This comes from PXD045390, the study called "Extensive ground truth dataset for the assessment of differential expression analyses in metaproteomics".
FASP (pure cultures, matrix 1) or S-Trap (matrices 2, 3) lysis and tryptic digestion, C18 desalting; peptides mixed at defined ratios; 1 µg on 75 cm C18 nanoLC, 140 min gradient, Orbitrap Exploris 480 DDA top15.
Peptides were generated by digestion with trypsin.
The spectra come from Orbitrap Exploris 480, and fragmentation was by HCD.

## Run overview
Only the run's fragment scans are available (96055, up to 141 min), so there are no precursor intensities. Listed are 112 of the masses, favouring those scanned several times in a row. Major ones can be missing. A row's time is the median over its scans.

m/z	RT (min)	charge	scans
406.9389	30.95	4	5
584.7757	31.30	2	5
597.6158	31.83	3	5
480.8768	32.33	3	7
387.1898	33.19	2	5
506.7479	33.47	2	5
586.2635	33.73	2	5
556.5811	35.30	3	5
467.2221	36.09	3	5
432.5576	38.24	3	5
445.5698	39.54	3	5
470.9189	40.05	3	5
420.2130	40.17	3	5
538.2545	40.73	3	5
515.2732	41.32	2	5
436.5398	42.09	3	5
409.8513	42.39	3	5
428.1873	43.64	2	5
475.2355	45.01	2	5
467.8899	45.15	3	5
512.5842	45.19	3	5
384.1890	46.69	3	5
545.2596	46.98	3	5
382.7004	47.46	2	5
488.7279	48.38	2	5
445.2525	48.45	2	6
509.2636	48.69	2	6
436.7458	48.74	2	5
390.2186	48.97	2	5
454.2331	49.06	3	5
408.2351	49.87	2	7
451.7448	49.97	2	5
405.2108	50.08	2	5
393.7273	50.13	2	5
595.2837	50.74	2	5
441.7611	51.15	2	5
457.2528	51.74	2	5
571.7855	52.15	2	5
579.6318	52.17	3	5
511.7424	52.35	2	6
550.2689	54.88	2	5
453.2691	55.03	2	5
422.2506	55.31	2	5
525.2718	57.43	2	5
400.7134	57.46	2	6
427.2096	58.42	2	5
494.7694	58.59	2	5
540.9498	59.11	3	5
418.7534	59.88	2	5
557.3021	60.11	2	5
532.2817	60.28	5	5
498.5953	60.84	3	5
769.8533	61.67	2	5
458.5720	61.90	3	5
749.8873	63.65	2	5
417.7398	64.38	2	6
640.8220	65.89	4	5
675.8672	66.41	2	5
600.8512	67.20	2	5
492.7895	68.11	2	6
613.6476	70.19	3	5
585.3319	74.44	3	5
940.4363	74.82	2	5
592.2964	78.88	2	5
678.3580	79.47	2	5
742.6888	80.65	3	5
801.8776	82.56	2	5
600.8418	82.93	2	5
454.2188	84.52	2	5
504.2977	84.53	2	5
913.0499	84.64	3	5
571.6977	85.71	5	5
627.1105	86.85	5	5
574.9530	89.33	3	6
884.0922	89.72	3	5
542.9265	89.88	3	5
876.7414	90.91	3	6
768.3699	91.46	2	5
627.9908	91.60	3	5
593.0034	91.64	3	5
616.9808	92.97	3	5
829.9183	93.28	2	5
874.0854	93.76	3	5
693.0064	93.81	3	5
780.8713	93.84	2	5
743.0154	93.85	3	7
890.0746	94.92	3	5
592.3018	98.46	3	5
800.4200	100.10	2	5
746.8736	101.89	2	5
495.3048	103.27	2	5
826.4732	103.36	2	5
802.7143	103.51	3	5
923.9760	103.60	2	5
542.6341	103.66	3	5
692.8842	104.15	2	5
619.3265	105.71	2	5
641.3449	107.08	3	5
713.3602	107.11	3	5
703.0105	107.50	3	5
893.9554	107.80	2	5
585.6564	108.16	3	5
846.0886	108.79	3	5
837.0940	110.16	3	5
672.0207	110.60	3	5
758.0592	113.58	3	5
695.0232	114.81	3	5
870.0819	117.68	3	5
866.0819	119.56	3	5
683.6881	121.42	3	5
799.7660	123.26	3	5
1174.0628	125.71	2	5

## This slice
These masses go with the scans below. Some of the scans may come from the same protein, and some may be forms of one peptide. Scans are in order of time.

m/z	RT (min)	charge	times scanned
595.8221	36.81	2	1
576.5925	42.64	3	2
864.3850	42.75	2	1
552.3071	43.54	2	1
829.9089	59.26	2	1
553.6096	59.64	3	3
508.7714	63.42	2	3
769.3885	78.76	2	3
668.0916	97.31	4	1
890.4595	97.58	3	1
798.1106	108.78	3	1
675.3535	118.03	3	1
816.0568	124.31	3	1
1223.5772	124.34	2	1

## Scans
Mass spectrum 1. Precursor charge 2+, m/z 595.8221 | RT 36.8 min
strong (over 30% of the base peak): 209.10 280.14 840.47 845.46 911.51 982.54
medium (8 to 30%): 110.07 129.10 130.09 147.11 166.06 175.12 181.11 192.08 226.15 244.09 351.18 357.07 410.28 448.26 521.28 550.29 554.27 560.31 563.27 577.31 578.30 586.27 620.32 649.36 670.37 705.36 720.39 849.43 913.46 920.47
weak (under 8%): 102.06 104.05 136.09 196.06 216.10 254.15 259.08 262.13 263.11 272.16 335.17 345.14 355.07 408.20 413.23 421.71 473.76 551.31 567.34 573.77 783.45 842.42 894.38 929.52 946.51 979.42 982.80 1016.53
Proposed sequence: AHAAGLGSTLHR, firm, 99%
From: PF03932 family protein CutC (cutC, Q1MLZ6, Rhizobium johnstonii)
Interpreted peaks:
- y1+ +R, 175.12
- y6+, 670.37
- y7+ +L, 783.45
- y8+ +G, 840.47
- y9+ +A, 911.51
- y10+ +A, 982.54
- y11++ +H, 560.31
- b2+ +AH, 209.10
- b3+ +A, 280.14
- b4+ +A, 351.18
- b5+ +G, 408.20
- b6+ +L, 521.28
- b7+ +G, 578.30
- b11+, 1016.53
- b3-H2O+, 262.13
- a2+, 181.11
- immonium H, 110.07
Further peaks fit a co-eluting peptide: ASLAEAVHHTR, charge 2, m/z 596.32; its peaks: b3+ 272.16, y3+ 413.23, y4+ 550.29, y5+ 649.36, y6+ 720.39, y7+ 849.43, y8+ 920.47

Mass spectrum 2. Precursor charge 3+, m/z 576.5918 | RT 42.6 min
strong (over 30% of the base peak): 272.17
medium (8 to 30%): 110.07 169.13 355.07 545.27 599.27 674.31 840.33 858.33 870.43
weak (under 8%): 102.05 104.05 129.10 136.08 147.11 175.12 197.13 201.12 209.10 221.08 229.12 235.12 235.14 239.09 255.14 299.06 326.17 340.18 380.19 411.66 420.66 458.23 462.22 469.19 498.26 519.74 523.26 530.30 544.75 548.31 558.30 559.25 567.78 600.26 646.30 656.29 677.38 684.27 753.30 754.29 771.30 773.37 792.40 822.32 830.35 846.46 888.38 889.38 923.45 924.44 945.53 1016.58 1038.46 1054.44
Proposed sequence: EIHGSC[Carbamidomethyl]SSPVESADPR, firm, 99%
From: PF03932 family protein CutC (cutC, Q1MLZ6, Rhizobium johnstonii)
Interpreted peaks:
- y1+ +R, 175.12
- y2+ +P, 272.17
- y4+ +AD, 458.23
- y5+ +S, 545.27
- y6+ +E, 674.31
- y7+ +V, 773.37
- y8+ +P, 870.43
- b3+ +EIH, 380.19
- b6+ +GSC[Carbamidomethyl], 684.27
- b7+ +S, 771.30
- b8+ +S, 858.33
- b10+ +PV, 1054.44
- y2-NH3+, 255.14
- y6-H2O+, 656.29
- b7-H2O+, 753.30
- b8-H2O+, 840.33
- b8-H2O++, 420.66
- b9-H2O++, 469.19
- a1+, 102.05
- a8+, 830.35
- PV-CO internal, 169.13
- PV internal, 197.13
- VE-CO internal, 201.12
- VE internal, 229.12
- PVE internal, 326.17
- immonium H, 110.07

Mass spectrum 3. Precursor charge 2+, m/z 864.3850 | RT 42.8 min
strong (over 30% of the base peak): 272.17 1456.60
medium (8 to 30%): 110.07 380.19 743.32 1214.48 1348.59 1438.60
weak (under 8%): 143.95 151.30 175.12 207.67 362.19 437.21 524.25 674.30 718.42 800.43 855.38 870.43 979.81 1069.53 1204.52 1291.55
Same neutral mass as scan 2, at another charge and at about the same time. Shared peaks include that scan's b3+, y1+, y2+, y6+ and y8+.
Proposed sequence: EIHGSC[Carbamidomethyl]SSPVESADPR, firm, 99%
From: PF03932 family protein CutC (cutC, Q1MLZ6, Rhizobium johnstonii)
Interpreted peaks:
- y1+ +R, 175.12
- y2+ +P, 272.17
- y6+, 674.30
- y8+ +PV, 870.43
- y11+ +C[Carbamidomethyl]SS, 1204.52
- y12+ +S, 1291.55
- y13+ +G, 1348.59
- y14++ +H, 743.32
- b3+ +EIH, 380.19
- b4+ +G, 437.21
- b5+ +S, 524.25
- b14+, 1456.60
- b3-H2O+, 362.19
- b14-H2O+, 1438.60
- precursor-H2O++, 855.38
- immonium H, 110.07

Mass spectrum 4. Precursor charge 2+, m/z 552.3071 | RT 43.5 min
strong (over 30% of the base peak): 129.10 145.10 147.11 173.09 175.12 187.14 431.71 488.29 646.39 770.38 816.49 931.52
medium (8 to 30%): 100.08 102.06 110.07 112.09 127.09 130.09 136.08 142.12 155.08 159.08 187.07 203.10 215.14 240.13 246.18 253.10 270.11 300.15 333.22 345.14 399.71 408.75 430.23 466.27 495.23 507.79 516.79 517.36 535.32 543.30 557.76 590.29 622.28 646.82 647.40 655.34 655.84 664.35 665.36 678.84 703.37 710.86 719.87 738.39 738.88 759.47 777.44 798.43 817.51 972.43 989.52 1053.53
Proposed sequence: ATDGLETLKR, firm, 99%
From: PF03932 family protein CutC (cutC, Q1MLZ6, Rhizobium johnstonii)
Interpreted peaks:
- y1+ +R, 175.12
- y5+, 646.39
- y6+ +L, 759.47
- y7+ +G, 816.49
- y7++, 408.75
- y8+ +D, 931.52
- y8++, 466.27
- y9++ +T, 516.79
- b2+ +AT, 173.09
- b4+ +DG, 345.14
- y9-H2O++, 507.79
- b2-H2O+, 155.08
- b3-H2O+, 270.11
- a2+, 145.10
- precursor-H2O++, 543.30
- GLE internal, 300.15
- immonium E, 102.06
- immonium R-NH3, 112.09

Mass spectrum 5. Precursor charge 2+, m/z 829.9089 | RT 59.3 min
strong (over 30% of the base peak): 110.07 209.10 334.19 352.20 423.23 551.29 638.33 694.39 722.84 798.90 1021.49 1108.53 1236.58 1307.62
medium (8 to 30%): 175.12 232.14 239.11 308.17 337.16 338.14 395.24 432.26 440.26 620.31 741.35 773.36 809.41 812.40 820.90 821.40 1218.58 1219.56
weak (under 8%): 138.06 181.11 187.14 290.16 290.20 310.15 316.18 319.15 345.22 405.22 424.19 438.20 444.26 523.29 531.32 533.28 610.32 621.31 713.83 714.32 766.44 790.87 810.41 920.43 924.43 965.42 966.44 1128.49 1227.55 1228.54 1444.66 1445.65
Proposed sequence: ITHAQSPDDYVSIGR, firm, 99%
From: Formyltetrahydrofolate deformylase (purU, Q1MMT0, Rhizobium johnstonii)
Interpreted peaks:
- y1+ +R, 175.12
- y2+ +G, 232.14
- y3+ +I, 345.22
- y4+ +S, 432.26
- y5+ +V, 531.32
- y6+ +Y, 694.39
- y7+ +D, 809.41
- y9+ +PD, 1021.49
- y10+ +S, 1108.53
- y11+ +Q, 1236.58
- y12+ +A, 1307.62
- y13++ +H, 722.84
- y14++ +T, 773.36
- b3+ +ITH, 352.20
- b4+ +A, 423.23
- b5+ +Q, 551.29
- b6+ +S, 638.33
- b10+, 1128.49
- y11-H2O+, 1218.58
- y11-NH3+, 1219.56
- y13-H2O++, 713.83
- b3-H2O+, 334.19
- b4-H2O+, 405.22
- b6-H2O+, 620.31
- a2+, 187.14
- a5+, 523.29
- precursor-H2O++, 820.90
- precursor-NH3++, 821.40
- HA-CO internal, 181.11
- HA internal, 209.10
- TH internal, 239.11
- HAQ internal, 337.16
- immonium H, 110.07

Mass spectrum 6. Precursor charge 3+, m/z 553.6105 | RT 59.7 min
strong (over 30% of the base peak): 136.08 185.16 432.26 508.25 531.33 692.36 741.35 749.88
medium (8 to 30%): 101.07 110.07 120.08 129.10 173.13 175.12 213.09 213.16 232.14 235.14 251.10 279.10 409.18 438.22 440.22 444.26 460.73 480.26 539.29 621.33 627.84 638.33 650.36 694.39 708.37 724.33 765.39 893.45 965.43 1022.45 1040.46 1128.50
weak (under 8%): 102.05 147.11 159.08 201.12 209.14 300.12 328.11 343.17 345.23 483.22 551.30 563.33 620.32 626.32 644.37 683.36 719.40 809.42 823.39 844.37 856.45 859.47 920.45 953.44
Same neutral mass as scan 5, in a different charge state and at about the same time. The peaks in common include that scan's b6+, b10+, y1+, y2+, y4+, y5+, y6+ and y7+.
Proposed sequence: ITHAQSPDDYVSIGR, firm, 98%
From: Formyltetrahydrofolate deformylase (purU, Q1MMT0, Rhizobium johnstonii)
Interpreted peaks:
- y1+ +R, 175.12
- y2+ +G, 232.14
- y4+ +SI, 432.26
- y5+ +V, 531.33
- y6+ +Y, 694.39
- y7+ +D, 809.42
- b5+, 551.30
- b6+ +S, 638.33
- b9+ +PDD, 965.43
- b9++, 483.22
- b10+ +Y, 1128.50
- b6-H2O+, 620.32
- SPD internal, 300.12
- PDD internal, 328.11
- immonium Q, 101.07
- immonium H, 110.07
- immonium Y, 136.08
Further peaks fit a co-eluting peptide: RGEPVSDPDSIVSM[Oxidation]R, charge 3, m/z 554.27; its peaks: b4+ 440.22, y4+ 508.25, b5+ 539.29, b6+ 626.32, y6+ 708.37, b7+ 741.35, y7+ 823.39, y8+ 920.45, b9+ 953.44, b10+ 1040.46

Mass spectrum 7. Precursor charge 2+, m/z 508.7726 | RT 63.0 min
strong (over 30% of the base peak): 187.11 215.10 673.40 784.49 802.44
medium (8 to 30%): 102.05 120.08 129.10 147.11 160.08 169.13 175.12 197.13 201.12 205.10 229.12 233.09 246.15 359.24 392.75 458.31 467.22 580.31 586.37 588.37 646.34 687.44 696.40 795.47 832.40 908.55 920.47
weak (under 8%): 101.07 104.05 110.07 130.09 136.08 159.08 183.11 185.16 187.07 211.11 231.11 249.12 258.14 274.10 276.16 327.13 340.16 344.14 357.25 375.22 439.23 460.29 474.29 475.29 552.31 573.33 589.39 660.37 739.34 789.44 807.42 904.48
Proposed sequence: DVESQVLAR, firm, 99%
From: Formyltetrahydrofolate deformylase (purU, Q1MMT0, Rhizobium johnstonii)
Interpreted peaks:
- y1+ +R, 175.12
- y2+ +A, 246.15
- y3+ +L, 359.24
- y4+ +V, 458.31
- y5+ +Q, 586.37
- y6+ +S, 673.40
- y7+ +E, 802.44
- b2+ +DV, 215.10
- b3+ +E, 344.14
- a2+, 187.11
- immonium Q, 101.07
- immonium E, 102.05
Further peaks fit a co-eluting peptide: ITHDLIGEGDVVEK, charge 3, m/z 508.93; its peaks: y1+ 147.11, y2+ 276.16, y3+ 375.22, b4+ 467.22, y4+ 474.29, b5+ 580.31, y6+ 646.34, y8+ 832.40

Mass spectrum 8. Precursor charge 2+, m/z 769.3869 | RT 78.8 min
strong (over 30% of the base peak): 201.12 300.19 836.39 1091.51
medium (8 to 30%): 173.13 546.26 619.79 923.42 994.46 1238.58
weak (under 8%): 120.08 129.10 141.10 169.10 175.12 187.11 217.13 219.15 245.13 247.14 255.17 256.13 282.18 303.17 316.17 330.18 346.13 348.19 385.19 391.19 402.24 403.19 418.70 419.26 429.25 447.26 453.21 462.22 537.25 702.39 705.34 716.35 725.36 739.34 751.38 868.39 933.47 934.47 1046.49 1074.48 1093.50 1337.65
Proposed sequence: TVVFPASPGGYASER, firm, 99%
From: Formyltetrahydrofolate deformylase (purU, Q1MMT0, Rhizobium johnstonii)
Interpreted peaks:
- y1+ +R, 175.12
- y3+ +SE, 391.19
- y7+, 739.34
- y8+ +P, 836.39
- y8++, 418.70
- y9+ +S, 923.42
- y10+ +A, 994.46
- y11+ +P, 1091.51
- y11++, 546.26
- y12+ +F, 1238.58
- y12++, 619.79
- y13+ +V, 1337.65
- b2+ +TV, 201.12
- b3+ +V, 300.19
- b4+ +F, 447.26
- y9-H2O++, 453.21
- y11-NH3+, 1074.48
- y11-H2O++, 537.25
- b3-H2O+, 282.18
- b4-H2O+, 429.25
- a2+, 173.13
- a4+, 419.26
- PA-CO internal, 141.10
- PA internal, 169.10
- FP-CO internal, 217.13
- VF-CO internal, 219.15
- FP internal, 245.13
- VF internal, 247.14
- PAS internal, 256.13
- FPA internal, 316.17
- FPAS internal, 403.19
- immonium F, 120.08

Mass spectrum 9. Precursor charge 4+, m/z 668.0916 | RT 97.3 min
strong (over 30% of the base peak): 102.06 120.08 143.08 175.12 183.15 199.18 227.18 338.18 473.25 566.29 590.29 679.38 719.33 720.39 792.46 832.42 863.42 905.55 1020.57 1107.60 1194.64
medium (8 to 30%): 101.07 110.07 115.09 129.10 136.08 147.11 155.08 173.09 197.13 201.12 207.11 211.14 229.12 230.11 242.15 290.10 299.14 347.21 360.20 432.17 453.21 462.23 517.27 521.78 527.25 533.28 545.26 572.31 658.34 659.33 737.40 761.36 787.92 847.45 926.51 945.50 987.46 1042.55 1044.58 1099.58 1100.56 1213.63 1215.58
Proposed sequence: LIGATAHYVTADLDEGPIIEQDTAR, firm, 99%
From: Formyltetrahydrofolate deformylase (purU, Q1MMT0, Rhizobium johnstonii)
Interpreted peaks:
- y1+ +R, 175.12
- y3+ +TA, 347.21
- y4+ +D, 462.23
- y5+ +Q, 590.29
- y6+ +E, 719.33
- y7+ +I, 832.42
- y8+ +I, 945.50
- y9+ +P, 1042.55
- y9++, 521.78
- y10+ +G, 1099.58
- b2+ +LI, 227.18
- b9+, 926.51
- b12+ +TAD, 1213.63
- y16-H2O++, 863.42
- a2+, 199.18
- IGA internal, 242.15
- immonium Q, 101.07
- immonium E, 102.06
- immonium H, 110.07
- immonium Y, 136.08
Further peaks fit a co-eluting peptide: AASSDILLIDYR, charge 2, m/z 668.86; its peaks: b2+ 143.08, b3+ 230.11, y2+ 338.18, y3+ 453.21, b6+ 545.26, y4+ 566.29, b7+ 658.34, y5+ 679.38, y6+ 792.46, y7+ 905.55, y8+ 1020.57, y9+ 1107.60, y10+ 1194.64

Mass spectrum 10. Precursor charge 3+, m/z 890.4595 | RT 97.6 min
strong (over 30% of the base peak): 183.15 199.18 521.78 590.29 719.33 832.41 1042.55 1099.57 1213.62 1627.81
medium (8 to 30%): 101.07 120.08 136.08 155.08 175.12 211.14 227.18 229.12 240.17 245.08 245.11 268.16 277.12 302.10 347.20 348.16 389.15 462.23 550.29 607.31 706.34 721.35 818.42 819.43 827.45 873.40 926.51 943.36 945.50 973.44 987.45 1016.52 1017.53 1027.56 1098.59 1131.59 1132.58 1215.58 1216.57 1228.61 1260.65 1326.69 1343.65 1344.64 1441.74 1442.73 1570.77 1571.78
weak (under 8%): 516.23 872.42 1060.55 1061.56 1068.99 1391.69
The same neutral mass as scan 9, at another charge and at about the same time. Recurring here: that scan's y4+, y5+, y6+, y7+, y8+, y9+, y9++ and y10+.
Proposed sequence: LIGATAHYVTADLDEGPIIEQDTAR, good, 90%
From: Formyltetrahydrofolate deformylase (purU, Q1MMT0, Rhizobium johnstonii)
Interpreted peaks:
- y1+ +R, 175.12
- y3+ +TA, 347.20
- y4+ +D, 462.23
- y5+ +Q, 590.29
- y6+ +E, 719.33
- y7+ +I, 832.41
- y8+ +I, 945.50
- y9+ +P, 1042.55
- y9++, 521.78
- y10+ +G, 1099.57
- y10++, 550.29
- y11+ +E, 1228.61
- y12+ +D, 1343.65
- y14+ +DL, 1571.78
- y16++ +TA, 872.42
- b2+ +LI, 227.18
- b8+, 827.45
- b9+ +V, 926.51
- b10+ +T, 1027.56
- b11+ +A, 1098.59
- b12+ +D, 1213.62
- b12++, 607.31
- b13+ +L, 1326.69
- b14+ +D, 1441.74
- b15+ +E, 1570.77
- b16+ +G, 1627.81
- a2+, 199.18
- GP internal, 155.08
- PI-CO internal, 183.15
- PI internal, 211.14
- DL internal, 229.12
- DE internal, 245.08
- GPI internal, 268.16
- DEG internal, 302.10
- immonium Q, 101.07
- immonium Y, 136.08
Further peaks fit a co-eluting peptide: MEQMQAEIAELTAEGK, charge 2, m/z 889.92; its peaks: b3+ 389.15, y8+ 818.42, y10+ 1060.55, y11+ 1131.59

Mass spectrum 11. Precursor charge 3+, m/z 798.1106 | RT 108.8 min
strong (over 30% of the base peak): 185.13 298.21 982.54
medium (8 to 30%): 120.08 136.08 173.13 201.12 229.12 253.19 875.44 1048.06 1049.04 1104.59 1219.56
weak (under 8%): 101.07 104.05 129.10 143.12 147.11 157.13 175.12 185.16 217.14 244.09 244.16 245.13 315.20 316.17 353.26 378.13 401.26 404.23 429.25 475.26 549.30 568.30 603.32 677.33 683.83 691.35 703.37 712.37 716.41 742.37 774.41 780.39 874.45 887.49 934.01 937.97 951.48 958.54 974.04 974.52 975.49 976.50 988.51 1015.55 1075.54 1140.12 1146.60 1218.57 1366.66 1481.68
Proposed sequence: IAIMPGSGIRPANVGEILQATGAR, firm, 99%
From: PF03932 family protein CutC (cutC, Q1MLZ6, Rhizobium johnstonii)
Interpreted peaks:
- y1+ +R, 175.12
- y4+ +TGA, 404.23
- y5+ +A, 475.26
- y6+ +Q, 603.32
- y7+ +L, 716.41
- y9+ +EI, 958.54
- y10+ +G, 1015.55
- y19++, 934.01
- y20++ +P, 982.54
- y21++ +M, 1048.06
- y22++ +I, 1104.59
- y23++ +A, 1140.12
- b2+ +IA, 185.13
- b3+ +I, 298.21
- b4+ +M, 429.25
- y11-NH3++, 549.30
- y20-NH3++, 974.04
- a2+, 157.13
- a4+, 401.26
- IM-CO internal, 217.14
- IM internal, 245.13
- AIM internal, 316.17
- immonium Q, 101.07
- immonium M, 104.05

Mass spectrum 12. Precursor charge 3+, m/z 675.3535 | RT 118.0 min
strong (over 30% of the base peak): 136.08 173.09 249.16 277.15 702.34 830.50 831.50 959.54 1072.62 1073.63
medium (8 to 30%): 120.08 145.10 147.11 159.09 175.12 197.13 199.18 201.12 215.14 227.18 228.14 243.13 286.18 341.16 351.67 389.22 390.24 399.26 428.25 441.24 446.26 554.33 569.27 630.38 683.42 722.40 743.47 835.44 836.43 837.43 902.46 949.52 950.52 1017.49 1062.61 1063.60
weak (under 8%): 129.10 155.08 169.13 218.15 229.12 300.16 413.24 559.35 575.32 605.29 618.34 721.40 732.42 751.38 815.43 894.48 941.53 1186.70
Proposed sequence: INNVLPGWIDSLPATEER, firm, 99%
From: Short-chain dehydrogenase/reductase (RL1185, Q1MK28, Rhizobium johnstonii)
Interpreted peaks:
- y1+ +R, 175.12
- y5+, 605.29
- y6+ +P, 702.34
- y6++, 351.67
- y7+ +L, 815.43
- y8+ +S, 902.46
- y9+ +D, 1017.49
- b2+ +IN, 228.14
- b4+ +NV, 441.24
- b5+ +L, 554.33
- b8+ +PGW, 894.48
- immonium W, 159.09

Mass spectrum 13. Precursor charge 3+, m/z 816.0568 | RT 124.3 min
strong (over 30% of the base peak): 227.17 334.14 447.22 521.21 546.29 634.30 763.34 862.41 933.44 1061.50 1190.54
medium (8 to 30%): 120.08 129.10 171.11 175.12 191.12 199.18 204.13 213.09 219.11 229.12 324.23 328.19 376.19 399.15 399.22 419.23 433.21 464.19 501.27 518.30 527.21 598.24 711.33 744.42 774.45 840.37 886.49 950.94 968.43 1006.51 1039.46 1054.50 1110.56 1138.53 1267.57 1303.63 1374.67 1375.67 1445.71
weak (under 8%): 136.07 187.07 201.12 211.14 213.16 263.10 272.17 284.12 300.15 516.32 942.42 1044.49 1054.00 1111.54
Proposed sequence: AFDLVPDADQALEQAVELGC[Carbamidomethyl]ER, firm, 99%
From: PF03932 family protein CutC (cutC, Q1MLZ6, Rhizobium johnstonii)
Interpreted peaks:
- y1+ +R, 175.12
- y3+ +C[Carbamidomethyl]E, 464.19
- y4+ +G, 521.21
- y5+ +L, 634.30
- y6+ +E, 763.34
- y7+ +V, 862.41
- y8+ +A, 933.44
- y9+ +Q, 1061.50
- y10+ +E, 1190.54
- y11+ +L, 1303.63
- y12+ +A, 1374.67
- y17++, 950.94
- b2+ +AF, 219.11
- b3+ +D, 334.14
- b4+ +L, 447.22
- b5+ +V, 546.29
- y17-NH3++, 942.42
- a2+, 191.12
- a4+, 419.23
- a5+, 518.30
- AV internal, 171.11
- DA internal, 187.07
- DL-CO internal, 201.12
- PD internal, 213.09
- LV internal, 213.16
- DL internal, 229.12
- FD internal, 263.10
- PDA internal, 284.12
- AVE internal, 300.15
- DLV internal, 328.19
- PDAD internal, 399.15
- VELG internal, 399.22
- PDADQ internal, 527.21
- PDADQA internal, 598.24
- immonium F, 120.08
- y12+ iso1, 1375.67

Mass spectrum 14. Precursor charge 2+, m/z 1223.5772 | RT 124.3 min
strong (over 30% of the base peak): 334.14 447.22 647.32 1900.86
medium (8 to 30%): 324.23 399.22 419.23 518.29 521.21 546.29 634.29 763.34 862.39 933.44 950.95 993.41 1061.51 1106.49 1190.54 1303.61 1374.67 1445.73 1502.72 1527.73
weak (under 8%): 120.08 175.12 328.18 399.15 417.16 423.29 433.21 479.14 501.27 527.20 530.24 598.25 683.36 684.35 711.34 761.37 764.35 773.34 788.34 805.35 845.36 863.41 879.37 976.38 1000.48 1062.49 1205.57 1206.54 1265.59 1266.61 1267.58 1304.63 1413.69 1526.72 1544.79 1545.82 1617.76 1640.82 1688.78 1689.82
Same neutral mass as scan 13, in a different charge state and at about the same time. The peaks in common include scan 13's y6+, y7+, y8+, y9+, y10+, y11+, y12+ and y17++.
Proposed sequence: AFDLVPDADQALEQAVELGC[Carbamidomethyl]ER, firm, 99%
From: PF03932 family protein CutC (cutC, Q1MLZ6, Rhizobium johnstonii)
Interpreted peaks:
- y1+ +R, 175.12
- y4+ +GC[Carbamidomethyl]E, 521.21
- y5+ +L, 634.29
- y6+ +E, 763.34
- y7+ +V, 862.39
- y8+ +A, 933.44
- y9+ +Q, 1061.51
- y10+ +E, 1190.54
- y11+ +L, 1303.61
- y12+ +A, 1374.67
- y13+ +Q, 1502.72
- y14+ +D, 1617.76
- y15+ +A, 1688.78
- y17+ +PD, 1900.86
- y17++, 950.95
- y18++ +V, 1000.48
- b3+ +AFD, 334.14
- b4+ +L, 447.22
- b5+ +V, 546.29
- a4+, 419.23
- a5+, 518.29
- DLV internal, 328.18
- VELG internal, 399.22
- PDADQ internal, 527.20
- PDADQA internal, 598.25
- immonium F, 120.08

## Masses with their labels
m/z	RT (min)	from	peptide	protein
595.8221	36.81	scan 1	AHAAGLGSTLHR	cutC
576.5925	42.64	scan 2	EIHGSC[Carbamidomethyl]SSPVESADPR	cutC
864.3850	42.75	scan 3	EIHGSC[Carbamidomethyl]SSPVESADPR	cutC
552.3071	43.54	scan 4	ATDGLETLKR	cutC
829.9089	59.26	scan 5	ITHAQSPDDYVSIGR	purU
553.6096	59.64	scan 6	ITHAQSPDDYVSIGR	purU
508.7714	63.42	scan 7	DVESQVLAR	purU
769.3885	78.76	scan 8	TVVFPASPGGYASER	purU
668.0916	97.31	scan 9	LIGATAHYVTADLDEGPIIEQDTAR	purU
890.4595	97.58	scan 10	LIGATAHYVTADLDEGPIIEQDTAR	purU
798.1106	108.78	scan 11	IAIMPGSGIRPANVGEILQATGAR	cutC
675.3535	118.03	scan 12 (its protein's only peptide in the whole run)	INNVLPGWIDSLPATEER	Short-chain dehydrogenase/reductase (Q1MK28) (rests on one peptide)
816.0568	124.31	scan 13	AFDLVPDADQALEQAVELGC[Carbamidomethyl]ER	cutC
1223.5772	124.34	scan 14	AFDLVPDADQALEQAVELGC[Carbamidomethyl]ER	cutC

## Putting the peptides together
- Scans 1, 2, 3, 4, 11, 13 and 14: 5 peptides of PF03932 family protein CutC (cutC, Q1MLZ6, Rhizobium johnstonii). These scans cover residues 111-144, 154-163 and 172-211 of its 241 residues.
- Scans 5, 6, 7, 8, 9 and 10: 4 peptides of Formyltetrahydrofolate deformylase (purU, Q1MMT0, Rhizobium johnstonii). These scans cover residues 213-261 and 278-292 of its 294 residues.